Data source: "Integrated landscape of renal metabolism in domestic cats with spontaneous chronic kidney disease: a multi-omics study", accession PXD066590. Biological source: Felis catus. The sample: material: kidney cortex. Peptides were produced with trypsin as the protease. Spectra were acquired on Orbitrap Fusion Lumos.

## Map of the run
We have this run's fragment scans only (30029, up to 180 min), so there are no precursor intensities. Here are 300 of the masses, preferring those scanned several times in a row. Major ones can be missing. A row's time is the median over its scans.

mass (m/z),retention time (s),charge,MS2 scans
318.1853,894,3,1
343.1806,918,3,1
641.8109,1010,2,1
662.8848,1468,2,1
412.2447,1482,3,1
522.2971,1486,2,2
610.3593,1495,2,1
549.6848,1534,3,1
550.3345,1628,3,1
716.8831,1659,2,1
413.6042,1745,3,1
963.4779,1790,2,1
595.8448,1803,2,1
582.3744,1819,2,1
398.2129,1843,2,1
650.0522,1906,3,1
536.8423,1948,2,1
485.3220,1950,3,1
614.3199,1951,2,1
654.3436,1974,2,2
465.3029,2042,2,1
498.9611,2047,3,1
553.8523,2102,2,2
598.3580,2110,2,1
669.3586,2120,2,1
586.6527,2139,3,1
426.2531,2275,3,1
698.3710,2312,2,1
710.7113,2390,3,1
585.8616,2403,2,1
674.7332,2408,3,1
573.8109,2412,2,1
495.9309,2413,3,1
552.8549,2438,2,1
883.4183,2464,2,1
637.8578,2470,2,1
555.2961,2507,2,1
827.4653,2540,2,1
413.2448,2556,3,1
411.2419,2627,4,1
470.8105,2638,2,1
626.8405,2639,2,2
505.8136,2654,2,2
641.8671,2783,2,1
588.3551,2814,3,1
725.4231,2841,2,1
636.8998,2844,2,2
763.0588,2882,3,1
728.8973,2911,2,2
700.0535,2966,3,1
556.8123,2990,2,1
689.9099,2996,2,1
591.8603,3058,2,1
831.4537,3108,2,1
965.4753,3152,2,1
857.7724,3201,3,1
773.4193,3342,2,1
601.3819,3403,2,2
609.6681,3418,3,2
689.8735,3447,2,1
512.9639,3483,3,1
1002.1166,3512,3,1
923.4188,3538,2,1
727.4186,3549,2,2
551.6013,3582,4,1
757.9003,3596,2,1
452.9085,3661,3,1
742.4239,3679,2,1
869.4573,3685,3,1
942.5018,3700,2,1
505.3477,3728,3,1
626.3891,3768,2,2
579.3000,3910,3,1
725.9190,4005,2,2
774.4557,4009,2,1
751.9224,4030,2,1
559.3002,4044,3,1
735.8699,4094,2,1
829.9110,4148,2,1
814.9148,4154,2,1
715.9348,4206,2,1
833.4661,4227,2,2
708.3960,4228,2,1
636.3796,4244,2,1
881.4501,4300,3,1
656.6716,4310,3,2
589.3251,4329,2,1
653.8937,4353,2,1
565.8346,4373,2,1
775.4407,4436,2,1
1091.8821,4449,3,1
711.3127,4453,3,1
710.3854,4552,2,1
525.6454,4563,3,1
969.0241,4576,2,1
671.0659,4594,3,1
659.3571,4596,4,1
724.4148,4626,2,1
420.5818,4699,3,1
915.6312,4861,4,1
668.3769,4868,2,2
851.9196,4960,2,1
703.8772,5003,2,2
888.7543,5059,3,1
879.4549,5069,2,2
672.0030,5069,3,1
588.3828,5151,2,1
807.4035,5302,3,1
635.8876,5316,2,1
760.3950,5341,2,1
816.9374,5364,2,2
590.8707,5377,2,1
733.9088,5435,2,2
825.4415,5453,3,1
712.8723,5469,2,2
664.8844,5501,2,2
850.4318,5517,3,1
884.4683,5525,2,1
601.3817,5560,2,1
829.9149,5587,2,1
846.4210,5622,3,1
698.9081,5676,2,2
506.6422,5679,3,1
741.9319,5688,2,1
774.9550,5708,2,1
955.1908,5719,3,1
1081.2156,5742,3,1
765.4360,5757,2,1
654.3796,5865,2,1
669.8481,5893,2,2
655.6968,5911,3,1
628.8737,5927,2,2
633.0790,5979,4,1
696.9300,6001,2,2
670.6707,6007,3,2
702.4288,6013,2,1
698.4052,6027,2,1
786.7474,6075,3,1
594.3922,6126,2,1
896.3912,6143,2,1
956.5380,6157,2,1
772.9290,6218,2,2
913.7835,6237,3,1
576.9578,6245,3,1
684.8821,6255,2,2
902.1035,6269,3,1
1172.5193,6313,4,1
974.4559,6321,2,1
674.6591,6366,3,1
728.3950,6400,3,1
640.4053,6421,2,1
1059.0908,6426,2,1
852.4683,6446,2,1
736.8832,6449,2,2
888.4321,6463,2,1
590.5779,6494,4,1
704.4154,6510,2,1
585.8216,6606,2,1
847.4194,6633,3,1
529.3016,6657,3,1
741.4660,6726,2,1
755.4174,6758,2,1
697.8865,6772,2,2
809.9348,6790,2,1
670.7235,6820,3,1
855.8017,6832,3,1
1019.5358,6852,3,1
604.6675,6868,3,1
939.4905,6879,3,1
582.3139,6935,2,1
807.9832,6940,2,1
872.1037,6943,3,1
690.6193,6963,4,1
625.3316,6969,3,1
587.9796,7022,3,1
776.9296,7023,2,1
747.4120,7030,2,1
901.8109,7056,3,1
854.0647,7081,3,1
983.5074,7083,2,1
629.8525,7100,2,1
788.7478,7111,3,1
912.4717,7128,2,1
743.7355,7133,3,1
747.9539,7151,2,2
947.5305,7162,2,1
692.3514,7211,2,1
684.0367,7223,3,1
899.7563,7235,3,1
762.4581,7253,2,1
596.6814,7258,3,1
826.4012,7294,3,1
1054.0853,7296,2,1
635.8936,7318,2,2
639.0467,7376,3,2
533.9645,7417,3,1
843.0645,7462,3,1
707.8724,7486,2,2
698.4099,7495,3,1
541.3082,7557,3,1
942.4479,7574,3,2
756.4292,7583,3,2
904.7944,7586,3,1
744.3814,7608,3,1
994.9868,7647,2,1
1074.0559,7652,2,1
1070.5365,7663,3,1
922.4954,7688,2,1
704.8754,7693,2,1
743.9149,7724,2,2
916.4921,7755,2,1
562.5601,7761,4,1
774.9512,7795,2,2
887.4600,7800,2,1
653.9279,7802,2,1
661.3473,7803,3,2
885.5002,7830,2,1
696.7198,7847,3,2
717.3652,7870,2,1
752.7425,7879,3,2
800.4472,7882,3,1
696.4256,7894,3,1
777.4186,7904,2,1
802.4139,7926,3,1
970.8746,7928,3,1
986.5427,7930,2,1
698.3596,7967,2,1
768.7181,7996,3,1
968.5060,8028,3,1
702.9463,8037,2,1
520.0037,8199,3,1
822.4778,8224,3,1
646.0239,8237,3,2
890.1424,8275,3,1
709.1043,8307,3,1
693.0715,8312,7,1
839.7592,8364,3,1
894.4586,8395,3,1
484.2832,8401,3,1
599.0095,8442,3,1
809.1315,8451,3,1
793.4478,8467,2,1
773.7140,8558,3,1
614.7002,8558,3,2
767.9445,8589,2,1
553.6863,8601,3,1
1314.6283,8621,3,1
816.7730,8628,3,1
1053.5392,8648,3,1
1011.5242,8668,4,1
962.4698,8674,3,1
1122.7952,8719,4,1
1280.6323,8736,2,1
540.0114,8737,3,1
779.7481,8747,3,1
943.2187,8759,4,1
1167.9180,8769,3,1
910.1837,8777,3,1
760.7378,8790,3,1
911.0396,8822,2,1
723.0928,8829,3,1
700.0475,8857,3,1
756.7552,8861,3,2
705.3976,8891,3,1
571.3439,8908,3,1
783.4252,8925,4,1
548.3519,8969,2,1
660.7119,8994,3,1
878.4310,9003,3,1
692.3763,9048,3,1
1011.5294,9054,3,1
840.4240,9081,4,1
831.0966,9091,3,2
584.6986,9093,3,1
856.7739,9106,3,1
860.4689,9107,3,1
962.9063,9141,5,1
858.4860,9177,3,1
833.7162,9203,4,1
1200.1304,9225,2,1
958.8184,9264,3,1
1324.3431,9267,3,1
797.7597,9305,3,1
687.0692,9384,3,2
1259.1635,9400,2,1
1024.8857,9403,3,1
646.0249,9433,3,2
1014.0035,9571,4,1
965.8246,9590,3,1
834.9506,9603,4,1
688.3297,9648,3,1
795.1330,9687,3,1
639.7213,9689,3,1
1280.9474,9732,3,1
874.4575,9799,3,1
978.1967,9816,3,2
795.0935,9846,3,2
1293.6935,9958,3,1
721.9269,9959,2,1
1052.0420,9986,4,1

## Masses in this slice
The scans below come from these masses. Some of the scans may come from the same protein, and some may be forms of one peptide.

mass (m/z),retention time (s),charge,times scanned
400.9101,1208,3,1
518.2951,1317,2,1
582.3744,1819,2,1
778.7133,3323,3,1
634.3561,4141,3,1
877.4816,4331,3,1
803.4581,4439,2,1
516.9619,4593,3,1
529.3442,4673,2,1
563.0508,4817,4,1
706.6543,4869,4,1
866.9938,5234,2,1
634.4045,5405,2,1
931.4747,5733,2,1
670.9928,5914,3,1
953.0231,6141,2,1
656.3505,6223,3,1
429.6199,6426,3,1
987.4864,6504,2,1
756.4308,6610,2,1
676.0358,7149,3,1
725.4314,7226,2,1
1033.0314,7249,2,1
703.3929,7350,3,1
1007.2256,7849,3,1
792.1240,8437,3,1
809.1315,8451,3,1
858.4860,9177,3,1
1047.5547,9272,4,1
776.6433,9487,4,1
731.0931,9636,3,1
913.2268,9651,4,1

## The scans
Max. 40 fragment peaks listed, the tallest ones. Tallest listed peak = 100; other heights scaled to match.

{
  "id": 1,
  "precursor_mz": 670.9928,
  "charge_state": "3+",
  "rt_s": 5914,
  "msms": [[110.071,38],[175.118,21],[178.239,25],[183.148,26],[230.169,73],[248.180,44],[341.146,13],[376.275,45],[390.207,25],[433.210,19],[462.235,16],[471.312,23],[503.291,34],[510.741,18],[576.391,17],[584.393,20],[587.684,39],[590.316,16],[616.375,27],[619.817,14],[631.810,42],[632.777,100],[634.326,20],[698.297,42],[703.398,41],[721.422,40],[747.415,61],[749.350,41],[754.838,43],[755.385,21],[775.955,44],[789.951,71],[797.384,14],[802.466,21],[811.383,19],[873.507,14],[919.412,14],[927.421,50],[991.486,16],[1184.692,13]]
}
Possible peptides:
1) (tmt)-C(cam)MLDRDEDMLITGGR [99%]
Peak annotations: 632.777 is b8++, 230.169 is intact tag, 747.415 is y7, 754.838 is b10++, 631.810 is y11++, 698.297 is b9++, 749.350 is b4, 503.291 is y5, 616.375 is y6, 175.118 is y1, 634.326 is b3, 811.383 is b11++, 510.741 is b6++, 991.486 is y9

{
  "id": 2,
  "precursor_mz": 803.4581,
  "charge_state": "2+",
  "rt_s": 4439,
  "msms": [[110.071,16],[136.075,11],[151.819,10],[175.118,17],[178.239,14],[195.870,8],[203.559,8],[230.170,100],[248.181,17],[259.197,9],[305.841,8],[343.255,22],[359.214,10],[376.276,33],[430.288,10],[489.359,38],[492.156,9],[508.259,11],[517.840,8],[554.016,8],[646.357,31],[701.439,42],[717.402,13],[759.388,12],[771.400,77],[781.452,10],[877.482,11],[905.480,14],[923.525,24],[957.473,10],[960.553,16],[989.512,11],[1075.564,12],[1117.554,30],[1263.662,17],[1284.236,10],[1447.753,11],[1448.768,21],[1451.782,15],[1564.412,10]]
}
Possible peptides:
1) (tmt)-LSTN(deam)ASTPDLK(tmt) [99%]
Peak annotations: 230.170 is intact tag, 701.439 is y4, 489.359 is y2, 376.276 is y1, 646.357 is b4, 1117.554 is b9, 343.255 is b1, 1263.662 is y10, 960.553 is y7, 905.480 is b7, 717.402 is b5, 877.482 is a7, 430.288 is b2

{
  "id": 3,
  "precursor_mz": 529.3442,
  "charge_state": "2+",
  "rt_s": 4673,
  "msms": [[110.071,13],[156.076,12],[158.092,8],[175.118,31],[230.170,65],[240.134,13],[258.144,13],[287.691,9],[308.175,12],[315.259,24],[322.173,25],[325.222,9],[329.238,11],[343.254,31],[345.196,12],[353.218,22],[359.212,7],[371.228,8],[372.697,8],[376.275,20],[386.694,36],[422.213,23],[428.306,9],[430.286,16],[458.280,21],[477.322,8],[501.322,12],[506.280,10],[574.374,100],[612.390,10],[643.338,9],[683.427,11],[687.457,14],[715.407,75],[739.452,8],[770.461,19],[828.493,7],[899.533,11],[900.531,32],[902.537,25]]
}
Possible peptides:
1) GLSIIPTK(tmt) [99%]
Peak annotations: 574.374 is y3, 230.170 is intact tag, 353.218 is b4-H2O, 376.275 is y1, 687.457 is y4, 258.144 is b3, 240.134 is b3-H2O, 371.228 is b4, 477.322 is y2

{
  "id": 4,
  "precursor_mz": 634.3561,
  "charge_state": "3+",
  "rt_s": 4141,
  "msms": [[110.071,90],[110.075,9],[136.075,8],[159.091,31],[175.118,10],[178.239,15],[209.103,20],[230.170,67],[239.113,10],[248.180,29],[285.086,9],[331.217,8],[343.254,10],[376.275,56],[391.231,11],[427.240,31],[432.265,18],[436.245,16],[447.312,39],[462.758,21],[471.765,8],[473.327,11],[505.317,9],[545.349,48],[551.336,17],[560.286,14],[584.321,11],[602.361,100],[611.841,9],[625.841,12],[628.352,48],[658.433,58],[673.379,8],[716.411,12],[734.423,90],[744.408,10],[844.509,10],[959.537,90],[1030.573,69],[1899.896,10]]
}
Possible peptides:
1) (tmt)-TTIIWDAHTGEAK(tmt) [99%]
Peak annotations: 734.423 is y5, 959.537 is b6, 110.071 is immonium H, 1030.573 is b7, 230.170 is intact tag, 658.433 is b4, 376.275 is y1, 545.349 is b3, 628.352 is parent-H2O+++, 447.312 is y2, 159.091 is immonium W, 427.240 is y6-H2O++, 462.758 is y7-H2O++, 209.103 is internal-AH, 432.265 is b2, 436.245 is y6++, 716.411 is y5-H2O, 625.841 is b9-H2O++, 584.321 is b8++, 239.113 is internal-HT, 844.509 is b5, 471.765 is y7++, 331.217 is b1

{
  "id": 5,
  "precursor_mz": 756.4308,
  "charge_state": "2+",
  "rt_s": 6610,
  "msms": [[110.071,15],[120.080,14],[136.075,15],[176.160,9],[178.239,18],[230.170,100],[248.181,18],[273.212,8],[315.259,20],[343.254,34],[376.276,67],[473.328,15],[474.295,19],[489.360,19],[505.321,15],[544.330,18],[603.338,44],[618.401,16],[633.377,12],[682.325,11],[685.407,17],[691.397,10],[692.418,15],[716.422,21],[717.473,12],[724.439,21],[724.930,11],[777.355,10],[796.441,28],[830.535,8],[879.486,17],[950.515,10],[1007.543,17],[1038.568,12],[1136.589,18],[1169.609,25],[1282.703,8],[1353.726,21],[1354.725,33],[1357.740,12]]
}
Possible peptides:
1) (tmt)-LMEIYQEK(tmt) [99%]
Peak annotations: 230.170 is intact tag, 376.276 is y1, 603.338 is b3, 343.254 is b1, 796.441 is y4, 1169.609 is y7, 716.422 is b4, 315.259 is a1, 474.295 is b2, 1136.589 is b7, 1007.543 is b6, 879.486 is b5, 505.321 is y2, 136.075 is immonium Y, 1038.568 is y6, 633.377 is y3

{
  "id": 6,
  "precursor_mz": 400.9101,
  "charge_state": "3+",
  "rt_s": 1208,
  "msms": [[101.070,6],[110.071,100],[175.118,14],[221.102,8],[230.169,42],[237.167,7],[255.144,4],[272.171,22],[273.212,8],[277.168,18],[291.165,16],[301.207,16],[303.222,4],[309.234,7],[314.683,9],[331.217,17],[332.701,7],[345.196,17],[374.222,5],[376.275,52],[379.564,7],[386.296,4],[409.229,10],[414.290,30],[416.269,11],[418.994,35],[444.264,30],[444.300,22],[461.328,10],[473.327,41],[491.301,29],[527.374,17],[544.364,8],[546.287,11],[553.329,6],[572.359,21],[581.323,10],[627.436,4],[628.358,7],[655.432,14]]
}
Possible peptides:
1) (tmt)-ALLQHHPR [99%]
Peak annotations: 110.071 is immonium H, 230.169 is intact tag, 414.290 is b2, 272.171 is y2, 527.374 is b3, 301.207 is b1, 175.118 is y1, 655.432 is b4, 546.287 is y4, 409.229 is y3, 273.212 is a1, 101.070 is immonium Q, 386.296 is a2, 255.144 is y2-NH3, 627.436 is a4

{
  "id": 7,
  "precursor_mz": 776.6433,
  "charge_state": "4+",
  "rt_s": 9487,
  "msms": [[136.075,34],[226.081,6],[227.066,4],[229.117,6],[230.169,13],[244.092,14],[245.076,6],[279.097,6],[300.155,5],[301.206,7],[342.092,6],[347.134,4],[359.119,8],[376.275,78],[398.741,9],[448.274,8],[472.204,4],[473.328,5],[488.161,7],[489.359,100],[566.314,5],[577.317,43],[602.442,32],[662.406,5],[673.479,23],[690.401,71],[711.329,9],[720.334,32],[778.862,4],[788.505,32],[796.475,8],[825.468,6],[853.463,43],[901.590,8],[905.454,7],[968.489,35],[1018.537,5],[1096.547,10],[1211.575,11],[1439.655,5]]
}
Possible peptides:
1) (tmt)-AFELYDQDGNGYIDENELDALLK(tmt) [99%]
Peak annotations: 489.359 is y2, 376.275 is y1, 690.401 is b4, 577.317 is b3, 853.463 is b5, 968.489 is b6, 136.075 is immonium Y, 602.442 is y3, 788.505 is y5, 673.479 is y4, 244.092 is internal-DQ, 230.169 is intact tag, 1211.575 is b8, 1096.547 is b7, 448.274 is b2, 901.590 is y6, 359.119 is internal-DQD, 488.161 is internal-DENE, 301.206 is b1, 825.468 is a5, 229.117 is internal-ID, 279.097 is internal-YD, 245.076 is internal-DE, 300.155 is internal-LDA, 662.406 is a4, 1439.655 is b11, 472.204 is internal-IDEN, 227.066 is internal-DE-H2O

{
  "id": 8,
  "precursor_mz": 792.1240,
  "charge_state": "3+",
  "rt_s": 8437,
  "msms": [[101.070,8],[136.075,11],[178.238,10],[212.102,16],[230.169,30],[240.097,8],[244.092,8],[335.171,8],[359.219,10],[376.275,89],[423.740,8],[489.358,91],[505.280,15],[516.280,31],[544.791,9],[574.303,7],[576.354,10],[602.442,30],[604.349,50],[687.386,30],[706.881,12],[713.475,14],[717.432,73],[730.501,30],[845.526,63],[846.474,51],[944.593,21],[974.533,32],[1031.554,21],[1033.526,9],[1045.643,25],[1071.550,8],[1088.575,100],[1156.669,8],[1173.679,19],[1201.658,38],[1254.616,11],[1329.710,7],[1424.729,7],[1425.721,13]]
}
Possible peptides:
1) (tmt)-STSVIEQGGIQTVDQLIK(tmt) [99%]
Peak annotations: 1088.575 is b9, 489.358 is y2, 376.275 is y1, 717.432 is b5, 845.526 is y5, 846.474 is b6, 604.349 is b4, 1201.658 is b10, 974.533 is b7, 730.501 is y4, 602.442 is y3, 230.169 is intact tag, 1045.643 is y7, 1031.554 is b8, 944.593 is y6, 505.280 is b3, 713.475 is y4-NH3, 576.354 is a4, 1156.669 is y8-NH3, 244.092 is internal-DQ, 1071.550 is b9-NH3, 101.070 is immonium Q, 1329.710 is b11

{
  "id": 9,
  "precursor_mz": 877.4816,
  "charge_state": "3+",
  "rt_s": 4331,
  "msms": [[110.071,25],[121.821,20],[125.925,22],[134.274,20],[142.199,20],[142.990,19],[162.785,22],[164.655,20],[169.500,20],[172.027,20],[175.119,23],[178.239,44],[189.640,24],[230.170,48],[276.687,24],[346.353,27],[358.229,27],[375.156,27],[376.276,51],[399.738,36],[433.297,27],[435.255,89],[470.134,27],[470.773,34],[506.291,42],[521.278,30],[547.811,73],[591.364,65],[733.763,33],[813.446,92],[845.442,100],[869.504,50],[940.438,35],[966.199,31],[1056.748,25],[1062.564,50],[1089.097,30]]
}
Possible peptides:
1) (tmt)-LAQQQAAATAAATAATNQQGSAK(tmt) [60%]
2) other [40%]
Peak annotations: 591.364 is y4, 376.276 is y1, 1062.564 is y8, 869.504 is b6, 230.170 is intact tag

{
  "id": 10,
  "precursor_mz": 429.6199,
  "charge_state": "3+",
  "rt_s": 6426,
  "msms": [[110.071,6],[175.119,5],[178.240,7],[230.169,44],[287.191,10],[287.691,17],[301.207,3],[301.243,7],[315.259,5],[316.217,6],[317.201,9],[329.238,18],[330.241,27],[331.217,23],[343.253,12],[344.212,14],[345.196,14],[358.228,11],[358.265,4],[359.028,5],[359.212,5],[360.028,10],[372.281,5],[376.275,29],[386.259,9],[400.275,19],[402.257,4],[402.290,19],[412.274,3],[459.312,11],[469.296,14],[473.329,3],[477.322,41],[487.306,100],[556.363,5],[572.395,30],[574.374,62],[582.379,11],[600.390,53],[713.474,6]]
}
Relative to scan 3, the neutral mass is about 229.16 Da heavier. Shared peaks include scan 3's y1, y2 and y3. Shifted by that mass: scan 3's b3 to 487.306, b4 to 600.390.
Possible peptides:
1) (tmt)-GLSIIPTK(tmt) [99%]
Peak annotations: 487.306 is b3, 574.374 is y3, 600.390 is b4, 230.169 is intact tag, 477.322 is y2, 572.395 is a4, 376.275 is y1, 400.275 is b2, 287.691 is y3++, 469.296 is b3-H2O, 582.379 is b4-H2O, 459.312 is a3, 287.191 is b1, 713.474 is b5, 372.281 is a2, 556.363 is y3-H2O, 358.265 is y1-H2O

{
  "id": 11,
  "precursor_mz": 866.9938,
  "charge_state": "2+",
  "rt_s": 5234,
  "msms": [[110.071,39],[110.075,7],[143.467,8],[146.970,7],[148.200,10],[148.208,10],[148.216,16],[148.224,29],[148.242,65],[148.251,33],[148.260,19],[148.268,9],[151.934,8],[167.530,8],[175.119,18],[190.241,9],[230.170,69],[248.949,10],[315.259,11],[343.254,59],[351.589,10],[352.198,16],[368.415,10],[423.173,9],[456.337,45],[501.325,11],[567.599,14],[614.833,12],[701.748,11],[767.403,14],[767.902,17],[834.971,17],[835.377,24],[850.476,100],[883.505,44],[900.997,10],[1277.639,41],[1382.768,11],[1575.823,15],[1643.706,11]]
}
Possible peptides:
1) (tmt)-ILPQSDPSPVTPPR [90%]
Peak annotations: 850.476 is y8, 230.170 is intact tag, 343.254 is b1, 456.337 is b2, 883.505 is b6, 1277.639 is y12, 175.119 is y1, 352.198 is y3-NH3, 315.259 is a1

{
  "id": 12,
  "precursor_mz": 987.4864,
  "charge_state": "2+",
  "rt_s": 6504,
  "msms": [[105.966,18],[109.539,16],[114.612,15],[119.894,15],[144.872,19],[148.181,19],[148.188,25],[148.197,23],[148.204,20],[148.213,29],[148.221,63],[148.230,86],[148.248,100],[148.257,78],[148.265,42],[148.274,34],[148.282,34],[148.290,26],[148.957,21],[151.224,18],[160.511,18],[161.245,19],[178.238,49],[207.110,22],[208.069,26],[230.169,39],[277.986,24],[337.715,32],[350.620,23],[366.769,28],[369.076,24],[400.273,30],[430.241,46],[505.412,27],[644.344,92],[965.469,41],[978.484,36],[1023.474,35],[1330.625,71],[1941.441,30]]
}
Possible peptides:
1) (tmt)-GLEDSYESSVTFPTGR [90%]
Peak annotations: 644.344 is b4, 1330.625 is y12, 430.241 is y4, 230.169 is intact tag, 978.484 is parent-H2O++, 1023.474 is b7, 400.273 is b2

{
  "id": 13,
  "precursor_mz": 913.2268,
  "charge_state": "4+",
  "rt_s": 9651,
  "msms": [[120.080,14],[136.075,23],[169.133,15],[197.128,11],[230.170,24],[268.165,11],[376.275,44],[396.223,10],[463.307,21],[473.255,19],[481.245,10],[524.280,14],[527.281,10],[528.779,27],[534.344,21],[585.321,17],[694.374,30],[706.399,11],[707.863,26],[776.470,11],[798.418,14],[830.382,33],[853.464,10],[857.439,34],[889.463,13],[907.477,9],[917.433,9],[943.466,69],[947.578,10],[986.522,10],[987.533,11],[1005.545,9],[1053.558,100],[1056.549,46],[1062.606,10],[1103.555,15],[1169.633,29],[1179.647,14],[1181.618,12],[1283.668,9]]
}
Possible peptides:
1) (tmt)-QN(deam)GGEGGIIINMSSLAGLMPVAQQPVYC(cam)ASK(tmt) [85%]
2) other [15%]
Peak annotations: 1053.558 is y7, 943.466 is b8, 1056.549 is b9, 376.275 is y1, 857.439 is y5, 830.382 is b7, 694.374 is y4, 1169.633 is b10, 230.170 is intact tag, 136.075 is immonium Y, 463.307 is y2, 534.344 is y3, 473.255 is b2, 169.133 is internal-PV-CO, 524.280 is internal-PVAQQ, 1181.618 is y8, 197.128 is internal-PV, 268.165 is internal-PVA, 527.281 is y7++, 396.223 is internal-PVAQ, 1283.668 is b11

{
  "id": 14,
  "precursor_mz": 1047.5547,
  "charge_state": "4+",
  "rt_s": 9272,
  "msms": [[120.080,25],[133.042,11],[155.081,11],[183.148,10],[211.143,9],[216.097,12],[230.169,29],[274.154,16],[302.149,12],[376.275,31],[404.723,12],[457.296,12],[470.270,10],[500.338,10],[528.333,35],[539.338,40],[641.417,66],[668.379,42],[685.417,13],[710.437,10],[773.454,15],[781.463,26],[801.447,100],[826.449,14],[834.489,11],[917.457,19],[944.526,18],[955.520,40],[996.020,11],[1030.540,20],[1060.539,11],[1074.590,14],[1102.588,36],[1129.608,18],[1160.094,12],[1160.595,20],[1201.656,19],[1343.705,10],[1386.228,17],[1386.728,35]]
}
Possible peptides:
1) (tmt)-LNAIC(cam)PGFVNTPILESIEK(tmt)EENMGQYIEYK(tmt) [99%]
Peak annotations: 801.447 is b5, 641.417 is b4, 668.379 is y3, 539.338 is y2, 955.520 is b7, 1102.588 is b8, 1386.728 is y19++ isotope, 528.333 is b3, 376.275 is y1, 230.169 is intact tag, 781.463 is y4, 120.080 is immonium F, 1201.656 is b9, 944.526 is y5, 1129.608 is y7, 1386.228 is y19++, 773.454 is a5, 1074.590 is a8, 302.149 is internal-PGF, 216.097 is internal-NT, 1160.094 is y15++, 457.296 is b2, 155.081 is internal-PG, 133.042 is immonium C(cam), 500.338 is a3, 183.148 is internal-PI-CO, 211.143 is internal-PI
Likely interfering peptide: (tmt)-TPEVTC(cam)LVVDLGPDDSNVQITWFVDNTEMHTAK(tmt) [z=4] - 685.417 is y4, 917.457 is b6, 1030.540 is b7, 1160.595 is y8, 1343.705 is b10

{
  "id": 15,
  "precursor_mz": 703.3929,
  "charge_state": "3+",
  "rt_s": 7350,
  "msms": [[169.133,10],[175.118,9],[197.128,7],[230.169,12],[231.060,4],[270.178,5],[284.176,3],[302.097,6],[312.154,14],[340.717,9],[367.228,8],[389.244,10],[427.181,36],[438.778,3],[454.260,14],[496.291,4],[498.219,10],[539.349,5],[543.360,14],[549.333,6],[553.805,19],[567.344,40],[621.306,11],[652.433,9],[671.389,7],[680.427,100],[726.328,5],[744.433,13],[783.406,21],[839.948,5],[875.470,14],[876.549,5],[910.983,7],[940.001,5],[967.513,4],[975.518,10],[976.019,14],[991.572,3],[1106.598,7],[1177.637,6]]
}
Possible peptides:
1) (tmt)-EFDLTK(tmt)EEDLAALR [90%]
Peak annotations: 783.406 is b9++, 543.360 is y5, 875.470 is b11++, 744.433 is y11++, 230.169 is intact tag, 621.306 is b3, 175.118 is y1, 910.983 is b12++, 839.948 is b10++

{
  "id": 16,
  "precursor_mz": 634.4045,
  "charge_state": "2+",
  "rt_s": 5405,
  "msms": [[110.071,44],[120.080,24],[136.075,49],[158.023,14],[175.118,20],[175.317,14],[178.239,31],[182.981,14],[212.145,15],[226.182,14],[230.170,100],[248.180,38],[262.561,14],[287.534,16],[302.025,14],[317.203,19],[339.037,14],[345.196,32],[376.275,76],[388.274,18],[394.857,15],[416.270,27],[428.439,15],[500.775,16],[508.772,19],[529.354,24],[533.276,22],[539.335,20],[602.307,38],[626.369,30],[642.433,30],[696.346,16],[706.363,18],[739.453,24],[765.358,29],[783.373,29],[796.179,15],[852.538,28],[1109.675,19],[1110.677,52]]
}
Possible peptides:
1) (tmt)-SVLLSYK(tmt) [99%]
Peak annotations: 230.170 is intact tag, 376.275 is y1, 136.075 is immonium Y, 626.369 is y3, 642.433 is b4, 852.538 is y5, 416.270 is b2, 529.354 is b3, 739.453 is y4, 539.335 is y2, 317.203 is b1, 388.274 is a2

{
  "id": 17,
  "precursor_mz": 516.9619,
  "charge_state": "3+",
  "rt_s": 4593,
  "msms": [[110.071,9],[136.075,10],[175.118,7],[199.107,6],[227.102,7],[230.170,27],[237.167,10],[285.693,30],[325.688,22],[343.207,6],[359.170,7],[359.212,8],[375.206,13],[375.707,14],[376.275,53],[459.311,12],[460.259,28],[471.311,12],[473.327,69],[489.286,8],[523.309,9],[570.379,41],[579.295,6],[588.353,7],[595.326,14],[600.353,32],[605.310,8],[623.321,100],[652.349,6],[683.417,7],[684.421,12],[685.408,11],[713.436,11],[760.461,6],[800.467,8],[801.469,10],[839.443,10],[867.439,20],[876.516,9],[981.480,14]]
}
Possible peptides:
1) (tmt)-AGLELSPEM(ox)K(tmt) [99%]
Peak annotations: 376.275 is y1, 600.353 is b4, 230.170 is intact tag, 375.206 is y4++, 471.311 is b3, 459.311 is y2-CH4SO, 713.436 is b5, 685.408 is y4-CH4SO, 523.309 is y2, 800.467 is b6, 588.353 is y3-CH4SO, 343.207 is y4-CH4SO++, 652.349 is y3

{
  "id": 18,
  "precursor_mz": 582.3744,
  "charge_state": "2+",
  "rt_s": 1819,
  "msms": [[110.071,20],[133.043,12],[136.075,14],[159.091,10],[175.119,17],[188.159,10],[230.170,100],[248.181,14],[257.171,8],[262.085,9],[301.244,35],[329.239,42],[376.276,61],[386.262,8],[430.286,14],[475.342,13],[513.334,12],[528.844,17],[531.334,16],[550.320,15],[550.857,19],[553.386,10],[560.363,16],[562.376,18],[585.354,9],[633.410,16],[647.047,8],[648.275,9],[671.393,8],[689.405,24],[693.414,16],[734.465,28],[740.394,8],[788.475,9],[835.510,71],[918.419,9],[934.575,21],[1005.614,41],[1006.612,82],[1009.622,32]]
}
Possible peptides:
1) (tmt)-VTTASVK(tmt) [99%]
Peak annotations: 230.170 is intact tag, 835.510 is y6, 376.276 is y1, 329.239 is b1, 301.244 is a1, 734.465 is y5, 689.405 is b5, 562.376 is y3, 531.334 is b3, 633.410 is y4, 430.286 is b2, 475.342 is y2, 788.475 is b6, 671.393 is b5-H2O

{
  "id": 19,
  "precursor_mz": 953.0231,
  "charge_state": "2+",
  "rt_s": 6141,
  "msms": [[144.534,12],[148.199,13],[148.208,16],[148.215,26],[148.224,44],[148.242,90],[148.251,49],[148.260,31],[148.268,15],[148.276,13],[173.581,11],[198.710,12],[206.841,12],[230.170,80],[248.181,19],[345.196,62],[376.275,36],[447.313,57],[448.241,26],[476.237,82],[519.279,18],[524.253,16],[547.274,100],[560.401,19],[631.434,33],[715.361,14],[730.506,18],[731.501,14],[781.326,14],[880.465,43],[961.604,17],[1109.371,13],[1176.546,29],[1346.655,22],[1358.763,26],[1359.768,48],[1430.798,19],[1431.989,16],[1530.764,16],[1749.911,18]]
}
Possible peptides:
1) (tmt)-DMAPATETEVALAK(tmt) [99%]
Peak annotations: 547.274 is b3, 476.237 is b2, 230.170 is intact tag, 345.196 is b1, 447.313 is y2, 376.275 is y1, 631.434 is y4, 1358.763 is y11, 448.241 is a2, 560.401 is y3, 519.279 is a3, 730.506 is y5, 715.361 is b5

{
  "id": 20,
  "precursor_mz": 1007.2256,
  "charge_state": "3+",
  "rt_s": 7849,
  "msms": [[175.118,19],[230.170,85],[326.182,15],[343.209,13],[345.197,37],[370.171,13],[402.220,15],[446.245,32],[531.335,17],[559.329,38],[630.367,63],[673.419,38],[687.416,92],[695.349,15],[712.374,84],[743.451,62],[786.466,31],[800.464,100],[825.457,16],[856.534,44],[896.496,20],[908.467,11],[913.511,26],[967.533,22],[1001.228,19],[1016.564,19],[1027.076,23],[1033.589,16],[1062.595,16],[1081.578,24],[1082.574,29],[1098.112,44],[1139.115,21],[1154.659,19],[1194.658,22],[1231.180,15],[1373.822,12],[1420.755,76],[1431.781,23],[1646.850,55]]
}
Possible peptides:
1) (tmt)-DTIALLC(cam)K(tmt)PEPELNAAIPSANPAR [99%]
Peak annotations: 800.464 is b10++, 687.416 is b8++, 230.170 is intact tag, 712.374 is y7, 1420.755 is y14, 630.367 is b4, 743.451 is b5, 1646.850 is y16, 856.534 is b6, 1098.112 is b16++, 559.329 is b3, 345.197 is b1, 446.245 is b2, 1082.574 is y18++, 913.511 is b12++, 1081.578 is y11, 1027.076 is b14++, 1194.658 is y12, 967.533 is y10, 1139.115 is y19++, 896.496 is y9, 1154.659 is b17++, 175.118 is y1, 1001.228 is parent-H2O+++, 1016.564 is b7, 531.335 is a3, 825.457 is y8, 1062.595 is b15++, 695.349 is y7-NH3, 326.182 is y3-NH3, 1231.180 is y21++, 370.171 is internal-PSAN, 343.209 is y3, 1373.822 is b8

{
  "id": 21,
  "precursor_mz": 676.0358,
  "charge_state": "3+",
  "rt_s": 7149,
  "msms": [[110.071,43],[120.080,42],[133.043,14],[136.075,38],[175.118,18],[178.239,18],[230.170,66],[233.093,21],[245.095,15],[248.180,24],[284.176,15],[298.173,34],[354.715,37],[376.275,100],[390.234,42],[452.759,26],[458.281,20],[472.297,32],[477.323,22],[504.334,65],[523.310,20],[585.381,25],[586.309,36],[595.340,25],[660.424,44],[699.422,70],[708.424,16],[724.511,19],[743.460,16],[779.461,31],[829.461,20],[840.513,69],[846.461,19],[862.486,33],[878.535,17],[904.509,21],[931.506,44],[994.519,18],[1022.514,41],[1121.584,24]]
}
Possible peptides: no reliable match

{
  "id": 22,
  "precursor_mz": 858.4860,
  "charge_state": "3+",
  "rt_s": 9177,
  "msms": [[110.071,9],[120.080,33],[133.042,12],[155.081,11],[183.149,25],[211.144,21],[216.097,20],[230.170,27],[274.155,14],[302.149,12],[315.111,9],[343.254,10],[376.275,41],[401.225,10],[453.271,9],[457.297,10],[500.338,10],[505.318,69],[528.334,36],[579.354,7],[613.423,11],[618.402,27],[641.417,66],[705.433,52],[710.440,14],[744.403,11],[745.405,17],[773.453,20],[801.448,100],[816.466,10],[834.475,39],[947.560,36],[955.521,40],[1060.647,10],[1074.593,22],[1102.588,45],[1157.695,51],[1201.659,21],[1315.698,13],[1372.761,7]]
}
Against scan 14, this peptide measures about 1613.75 Da lighter. Recurring here: scan 14's b2, b3, b4, b5, b7, b8, b9 and y1. Shifted by that mass, divided by the ion's charge: that scan's y19++ to 579.354 (y8++ here).
Possible peptides:
1) (tmt)-LNAIC(cam)PGFVNTPILESIEK(tmt) [99%]
Peak annotations: 801.448 is b5, 505.318 is y2, 641.417 is b4, 705.433 is y4, 1157.695 is y8, 1102.588 is b8, 376.275 is y1, 955.521 is b7, 834.475 is y5, 528.334 is b3, 947.560 is y6, 120.080 is immonium F, 230.170 is intact tag, 618.402 is y3, 183.149 is internal-PI-CO, 1074.593 is a8, 1201.659 is b9, 211.144 is internal-PI, 773.453 is a5, 216.097 is internal-NT, 1315.698 is b10, 302.149 is internal-PGF, 133.042 is immonium C(cam), 744.403 is y18+++, 613.423 is a4, 155.081 is internal-PG, 457.297 is b2, 1060.647 is y7, 343.254 is b1, 500.338 is a3, 816.466 is y5-H2O, 453.271 is internal-PILE, 315.111 is internal-C(cam)PG, 579.354 is y8++

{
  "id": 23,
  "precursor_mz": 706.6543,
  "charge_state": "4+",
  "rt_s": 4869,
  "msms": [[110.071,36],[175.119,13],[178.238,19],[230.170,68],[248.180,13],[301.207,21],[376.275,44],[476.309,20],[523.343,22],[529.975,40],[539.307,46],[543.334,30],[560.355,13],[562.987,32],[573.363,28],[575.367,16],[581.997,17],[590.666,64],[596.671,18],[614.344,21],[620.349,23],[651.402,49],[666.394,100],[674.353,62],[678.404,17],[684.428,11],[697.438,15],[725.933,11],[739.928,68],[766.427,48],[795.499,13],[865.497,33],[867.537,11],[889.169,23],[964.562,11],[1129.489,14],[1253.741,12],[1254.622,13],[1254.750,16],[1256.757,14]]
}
Possible peptides:
1) (tmt)-AHVGK(tmt)PAPDFHATAVVDGAFK(tmt) picked at isotope +1 [99%]
Peak annotations: 666.394 is b9++, 739.928 is b10++, 230.170 is intact tag, 651.402 is y4, 766.427 is y5, 539.307 is b11+++, 376.275 is y1, 110.071 is immonium H, 865.497 is y6, 562.987 is b12+++, 620.349 is b14+++, 523.343 is y2, 301.207 is b1, 476.309 is b5++, 596.671 is b13+++, 560.355 is b7++, 964.562 is y7

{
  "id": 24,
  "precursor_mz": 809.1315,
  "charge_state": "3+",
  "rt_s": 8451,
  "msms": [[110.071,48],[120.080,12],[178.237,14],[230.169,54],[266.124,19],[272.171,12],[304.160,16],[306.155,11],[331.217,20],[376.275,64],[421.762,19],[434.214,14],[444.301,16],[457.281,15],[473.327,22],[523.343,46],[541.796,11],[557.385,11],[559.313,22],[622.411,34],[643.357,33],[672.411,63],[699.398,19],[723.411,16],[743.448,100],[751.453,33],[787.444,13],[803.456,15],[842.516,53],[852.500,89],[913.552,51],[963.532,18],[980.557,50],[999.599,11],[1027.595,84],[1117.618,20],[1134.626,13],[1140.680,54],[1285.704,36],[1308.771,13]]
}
Possible peptides:
1) (tmt)-TLLDAVANLPAHQTEVFK(tmt) [99%]
Peak annotations: 743.448 is b5, 852.500 is y5, 1027.595 is b8, 376.275 is y1, 672.411 is b4, 230.169 is intact tag, 1140.680 is b9, 842.516 is b6, 913.552 is b7, 980.557 is y6, 110.071 is immonium H, 523.343 is y2, 1285.704 is y9, 622.411 is y3, 643.357 is y9++, 751.453 is y4, 559.313 is y7++, 1117.618 is y7, 331.217 is b1, 266.124 is internal-HQ, 963.532 is y6-NH3, 444.301 is b2, 723.411 is b12++, 803.456 is parent-NH3+++, 434.214 is internal-PAHQ, 787.444 is b13++, 1308.771 is b11, 120.080 is immonium F, 306.155 is internal-PAH, 999.599 is a8, 557.385 is b3

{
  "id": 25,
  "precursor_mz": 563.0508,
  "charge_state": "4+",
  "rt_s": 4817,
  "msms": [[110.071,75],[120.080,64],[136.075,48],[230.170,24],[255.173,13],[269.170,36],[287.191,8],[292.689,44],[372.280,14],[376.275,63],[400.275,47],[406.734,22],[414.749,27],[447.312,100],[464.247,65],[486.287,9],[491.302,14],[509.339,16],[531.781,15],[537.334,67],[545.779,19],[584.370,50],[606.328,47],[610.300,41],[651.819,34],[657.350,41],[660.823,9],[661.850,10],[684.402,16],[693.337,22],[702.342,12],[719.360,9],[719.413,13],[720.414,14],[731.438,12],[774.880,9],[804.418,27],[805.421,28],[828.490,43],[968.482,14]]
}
Possible peptides:
1) (tmt)-GIHFQDYETTPFHAK(tmt) [99%]
Peak annotations: 447.312 is y2, 110.071 is immonium H, 537.334 is b3, 464.247 is b6++, 120.080 is immonium F, 376.275 is y1, 584.370 is y3, 136.075 is immonium Y, 400.275 is b2, 292.689 is y3++, 828.490 is y5, 610.300 is b8++, 269.170 is b3++, 651.819 is b9-H2O++, 414.749 is y5++, 230.170 is intact tag, 406.734 is b5++, 545.779 is b7++, 684.402 is b4, 509.339 is a3, 372.280 is a2, 702.342 is b10-H2O++, 731.438 is y4, 661.850 is y9++, 660.823 is b9++, 774.880 is y11-NH3++, 719.360 is y10++, 287.191 is b1

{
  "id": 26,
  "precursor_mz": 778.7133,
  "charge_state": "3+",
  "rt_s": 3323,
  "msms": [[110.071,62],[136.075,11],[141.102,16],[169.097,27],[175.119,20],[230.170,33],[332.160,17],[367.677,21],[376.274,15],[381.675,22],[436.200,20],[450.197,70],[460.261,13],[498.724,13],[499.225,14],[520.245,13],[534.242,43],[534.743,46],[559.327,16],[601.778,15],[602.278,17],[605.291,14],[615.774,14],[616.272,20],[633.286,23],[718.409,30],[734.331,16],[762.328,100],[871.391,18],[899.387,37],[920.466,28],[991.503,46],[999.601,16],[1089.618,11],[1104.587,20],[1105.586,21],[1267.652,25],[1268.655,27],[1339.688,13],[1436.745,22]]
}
Possible peptides:
1) (tmt)-C(cam)NEEHPAYLASDEITTVR [99%]
Peak annotations: 762.328 is b4, 450.197 is b5++, 110.071 is immonium H, 991.503 is y9, 534.743 is b7++ isotope, 534.242 is b7++, 899.387 is b5, 230.170 is intact tag, 718.409 is y6, 920.466 is y8, 1268.655 is y11 isotope, 169.097 is internal-PA, 1267.652 is y11, 633.286 is b3, 1105.586 is y10 isotope, 616.272 is b8++ isotope, 175.119 is y1, 1104.587 is y10, 871.391 is a5, 332.160 is internal-PAY, 734.331 is a4, 141.102 is internal-PA-CO, 499.225 is b6++ isotope, 605.291 is a3, 615.774 is b8++, 498.724 is b6++, 136.075 is immonium Y

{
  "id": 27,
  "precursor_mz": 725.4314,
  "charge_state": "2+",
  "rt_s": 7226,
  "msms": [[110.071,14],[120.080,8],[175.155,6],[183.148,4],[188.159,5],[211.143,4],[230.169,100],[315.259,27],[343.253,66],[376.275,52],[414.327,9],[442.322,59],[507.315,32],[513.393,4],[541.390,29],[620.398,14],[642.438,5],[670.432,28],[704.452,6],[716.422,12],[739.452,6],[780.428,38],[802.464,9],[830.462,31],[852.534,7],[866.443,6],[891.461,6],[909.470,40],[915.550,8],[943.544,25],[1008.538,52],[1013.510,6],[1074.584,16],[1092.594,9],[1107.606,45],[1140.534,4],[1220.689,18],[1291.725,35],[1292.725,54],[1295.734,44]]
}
Possible peptides:
1) (tmt)-LVVEC(cam)IMK(tmt) [99%]
Peak annotations: 230.169 is intact tag, 343.253 is b1, 442.322 is b2, 1008.538 is y6, 376.275 is y1, 1107.606 is y7, 909.470 is y5, 780.428 is y4, 507.315 is y2, 830.462 is b5, 541.390 is b3, 670.432 is b4, 315.259 is a1, 943.544 is b6, 1074.584 is b7, 620.398 is y3, 716.422 is parent-H2O++, 414.327 is a2, 802.464 is a5, 915.550 is a6, 891.461 is y5-H2O, 642.438 is a4, 513.393 is a3

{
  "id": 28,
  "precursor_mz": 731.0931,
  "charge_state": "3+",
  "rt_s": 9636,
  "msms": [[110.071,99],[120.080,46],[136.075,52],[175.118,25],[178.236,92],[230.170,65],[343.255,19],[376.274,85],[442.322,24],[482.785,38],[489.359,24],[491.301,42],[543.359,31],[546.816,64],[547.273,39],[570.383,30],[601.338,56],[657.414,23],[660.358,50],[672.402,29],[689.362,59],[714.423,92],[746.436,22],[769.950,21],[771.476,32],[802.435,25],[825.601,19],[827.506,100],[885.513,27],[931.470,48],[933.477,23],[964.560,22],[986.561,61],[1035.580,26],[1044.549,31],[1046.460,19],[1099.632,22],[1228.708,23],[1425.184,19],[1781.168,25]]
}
Possible peptides:
1) (tmt)-LEEIIHQITNVEAIIAR [99%]
Peak annotations: 827.506 is b5, 110.071 is immonium H, 714.423 is b4, 230.170 is intact tag, 546.816 is b7++, 986.561 is y9, 601.338 is b3, 482.785 is b6++, 771.476 is y7, 543.359 is y5, 672.402 is y6, 885.513 is y8, 175.118 is y1, 1099.632 is y10, 964.560 is b6, 343.255 is b1

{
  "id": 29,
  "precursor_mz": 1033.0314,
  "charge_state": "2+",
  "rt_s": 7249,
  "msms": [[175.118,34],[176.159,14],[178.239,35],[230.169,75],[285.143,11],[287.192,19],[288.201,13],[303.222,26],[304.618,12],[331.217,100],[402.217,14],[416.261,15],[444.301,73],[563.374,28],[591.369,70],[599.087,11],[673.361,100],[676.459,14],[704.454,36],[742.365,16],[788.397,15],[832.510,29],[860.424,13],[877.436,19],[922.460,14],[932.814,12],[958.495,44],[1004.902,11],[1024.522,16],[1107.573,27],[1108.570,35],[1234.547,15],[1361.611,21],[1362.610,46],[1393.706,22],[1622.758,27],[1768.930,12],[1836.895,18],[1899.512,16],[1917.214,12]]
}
Possible peptides:
1) (tmt)-TLFIQC(cam)DVADQEQLR [99%]
Peak annotations: 331.217 is b1, 673.361 is y5, 230.169 is intact tag, 444.301 is b2, 591.369 is b3, 958.495 is y8, 704.454 is b4, 1108.570 is b7 isotope, 175.118 is y1, 832.510 is b5, 563.374 is a3, 1107.573 is b7, 303.222 is a1, 1361.611 is y11, 1024.522 is parent-NH3++, 416.261 is y3, 676.459 is a4, 288.201 is y2

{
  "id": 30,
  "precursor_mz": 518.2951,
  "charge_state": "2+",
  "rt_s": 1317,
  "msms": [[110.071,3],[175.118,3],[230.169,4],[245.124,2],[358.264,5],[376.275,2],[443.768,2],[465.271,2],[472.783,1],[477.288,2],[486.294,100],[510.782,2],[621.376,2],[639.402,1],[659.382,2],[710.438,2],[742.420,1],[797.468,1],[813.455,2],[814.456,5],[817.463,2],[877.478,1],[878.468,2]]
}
Possible peptides:
1) (tmt)-M(ox)VQVASR [90%]
Peak annotations: 486.294 is parent-CH4SO++, 230.169 is intact tag, 175.118 is y1, 659.382 is y6, 710.438 is b5-CH4SO, 245.124 is y2-NH3, 639.402 is b4-CH4SO, 797.468 is b6-CH4SO

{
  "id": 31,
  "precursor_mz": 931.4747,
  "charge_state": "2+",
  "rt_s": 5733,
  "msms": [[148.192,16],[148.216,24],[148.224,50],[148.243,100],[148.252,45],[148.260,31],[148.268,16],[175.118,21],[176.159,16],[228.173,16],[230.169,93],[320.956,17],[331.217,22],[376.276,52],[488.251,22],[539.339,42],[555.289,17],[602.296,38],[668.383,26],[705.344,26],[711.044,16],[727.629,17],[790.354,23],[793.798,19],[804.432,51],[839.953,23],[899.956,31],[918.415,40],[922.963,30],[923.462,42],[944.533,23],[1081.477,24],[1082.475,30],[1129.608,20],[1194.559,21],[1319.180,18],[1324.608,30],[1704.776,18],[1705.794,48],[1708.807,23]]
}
Against scan 14, this peptide measures about 2325.25 Da lighter. Shared peaks include scan 14's y1, y2, y3, y5 and y7.
Possible peptides:
1) (tmt)-EENMGQYIEYK(tmt) [99%]
Peak annotations: 230.169 is intact tag, 376.276 is y1, 923.462 is parent-NH3++ isotope, 539.339 is y2, 918.415 is b6, 602.296 is b3, 1082.475 is b7 isotope, 922.963 is parent-NH3++, 668.383 is y3, 1081.477 is b7, 790.354 is b5, 944.533 is y5, 331.217 is a1, 488.251 is b2, 1194.559 is b8, 1129.608 is y7

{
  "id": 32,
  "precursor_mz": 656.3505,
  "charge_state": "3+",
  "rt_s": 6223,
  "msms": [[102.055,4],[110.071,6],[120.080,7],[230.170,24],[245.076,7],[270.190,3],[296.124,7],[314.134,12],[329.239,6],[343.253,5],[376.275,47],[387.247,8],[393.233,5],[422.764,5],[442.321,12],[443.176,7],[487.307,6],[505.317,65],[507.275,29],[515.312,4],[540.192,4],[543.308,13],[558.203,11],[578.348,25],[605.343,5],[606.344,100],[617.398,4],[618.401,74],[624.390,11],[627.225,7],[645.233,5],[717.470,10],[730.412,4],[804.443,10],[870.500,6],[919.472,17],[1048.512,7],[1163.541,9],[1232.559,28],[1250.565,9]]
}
Possible peptides:
1) (tmt)-YNVPTDEDSVLEK(tmt) [99%]
Peak annotations: 606.344 is b3, 618.401 is y3, 505.317 is y2, 376.275 is y1, 507.275 is b2, 1232.559 is b9-H2O, 578.348 is a3, 230.170 is intact tag, 919.472 is b6, 314.134 is internal-PTD, 558.203 is internal-PTDED, 804.443 is b5, 717.470 is y4, 1163.541 is b8, 1250.565 is b9, 296.124 is internal-PTD-H2O, 245.076 is internal-DE, 443.176 is internal-PTDE, 1048.512 is b7, 487.307 is y2-H2O, 393.233 is b1, 645.233 is internal-PTDEDS, 102.055 is immonium E

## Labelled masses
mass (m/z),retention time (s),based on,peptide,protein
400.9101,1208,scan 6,(tmt)-ALLQHHPR,CRAT
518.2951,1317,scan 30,(tmt)-M(ox)VQVASR,XDH
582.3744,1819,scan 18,(tmt)-VTTASVK(tmt),GCN1
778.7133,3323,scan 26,(tmt)-C(cam)NEEHPAYLASDEITTVR,OPA1
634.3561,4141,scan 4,(tmt)-TTIIWDAHTGEAK(tmt),TBL1XR1
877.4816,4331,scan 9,(tmt)-LAQQQAAATAAATAATNQQGSAK(tmt) (uncertain),"TBL1XR1, if the peptide is right"
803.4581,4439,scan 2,(tmt)-LSTN(deam)ASTPDLK(tmt),MAP4
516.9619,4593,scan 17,(tmt)-AGLELSPEM(ox)K(tmt),CALB1
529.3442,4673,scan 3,GLSIIPTK(tmt),XDH
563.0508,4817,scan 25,(tmt)-GIHFQDYETTPFHAK(tmt),HIBADH
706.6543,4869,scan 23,(tmt)-AHVGK(tmt)PAPDFHATAVVDGAFK(tmt) picked at isotope +1,PRDX2
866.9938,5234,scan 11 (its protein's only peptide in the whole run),(tmt)-ILPQSDPSPVTPPR,TNXB (rests on one peptide)
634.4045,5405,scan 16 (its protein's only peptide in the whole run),(tmt)-SVLLSYK(tmt),ABHD11 (rests on one peptide)
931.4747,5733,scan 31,(tmt)-EENMGQYIEYK(tmt),HIBADH
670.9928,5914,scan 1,(tmt)-C(cam)MLDRDEDMLITGGR,XDH
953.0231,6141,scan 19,(tmt)-DMAPATETEVALAK(tmt),MAP4
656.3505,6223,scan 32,(tmt)-YNVPTDEDSVLEK(tmt),MAP4
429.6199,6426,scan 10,(tmt)-GLSIIPTK(tmt),XDH
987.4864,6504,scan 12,(tmt)-GLEDSYESSVTFPTGR,PLBD2
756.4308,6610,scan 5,(tmt)-LMEIYQEK(tmt),GCN1
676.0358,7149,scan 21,unknown,-
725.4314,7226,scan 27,(tmt)-LVVEC(cam)IMK(tmt),FABP4
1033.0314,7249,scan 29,(tmt)-TLFIQC(cam)DVADQEQLR,HIBADH
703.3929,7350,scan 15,(tmt)-EFDLTK(tmt)EEDLAALR,OPA1
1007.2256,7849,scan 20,(tmt)-DTIALLC(cam)K(tmt)PEPELNAAIPSANPAR,PDCD6IP
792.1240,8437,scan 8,(tmt)-STSVIEQGGIQTVDQLIK(tmt),PDCD6IP
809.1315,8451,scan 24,(tmt)-TLLDAVANLPAHQTEVFK(tmt),XDH
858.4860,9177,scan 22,(tmt)-LNAIC(cam)PGFVNTPILESIEK(tmt),HIBADH
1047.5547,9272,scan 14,(tmt)-LNAIC(cam)PGFVNTPILESIEK(tmt)EENMGQYIEYK(tmt),HIBADH
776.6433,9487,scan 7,(tmt)-AFELYDQDGNGYIDENELDALLK(tmt),CALB1
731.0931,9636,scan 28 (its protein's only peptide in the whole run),(tmt)-LEEIIHQITNVEAIIAR,RAB3GAP1 (rests on one peptide)
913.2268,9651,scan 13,(tmt)-QN(deam)GGEGGIIINMSSLAGLMPVAQQPVYC(cam)ASK(tmt),HIBADH

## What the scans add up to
- Scans 1, 3, 10, 24 and 30: 4 peptides of Xanthine dehydrogenase/oxidase (XDH, Q9MYW6). These scans cover residues 309-326, 824-838, 996-1003 and 1045-1051 of its 1331 residues.
- Scans 2, 19 and 32: 3 peptides of Microtubule-associated protein (MAP4, A0ABI8AQJ9). These scans cover residues 266-279, 618-630 and 2030-2040 of its 2258 residues.
- Scans 5 and 18: 2 peptides of TOG domain-containing protein (GCN1, A0ABI7ZU50). These scans cover residues 62-68 and 1245-1252 of its 2715 residues.
- Scans 7 and 17: 2 peptides of Calbindin (CALB1, A0ABI7YN78). These scans cover residues 50-59 and 194-216 of its 261 residues.
- Scans 8 and 20: 2 peptides of BRO1 domain-containing protein (PDCD6IP, A0ABI7WEA7). These scans cover residues 421-438 and 518-541 of its 890 residues.
- Scans 13, 14, 22, 25, 29 and 31: 6 peptides of 15-hydroxyprostaglandin dehydrogenase [NAD(+)] (HIBADH, A0ABI7WT88). These scans cover residues 93-107, 160-190, 213-242 and 285-299 of its 301 residues.
- Scans 15 and 26: 2 peptides of Dynamin-like GTPase OPA1, mitochondrial (OPA1, A0ABI7ZJL2). These scans cover residues 402-415 and 856-873 of its 1015 residues.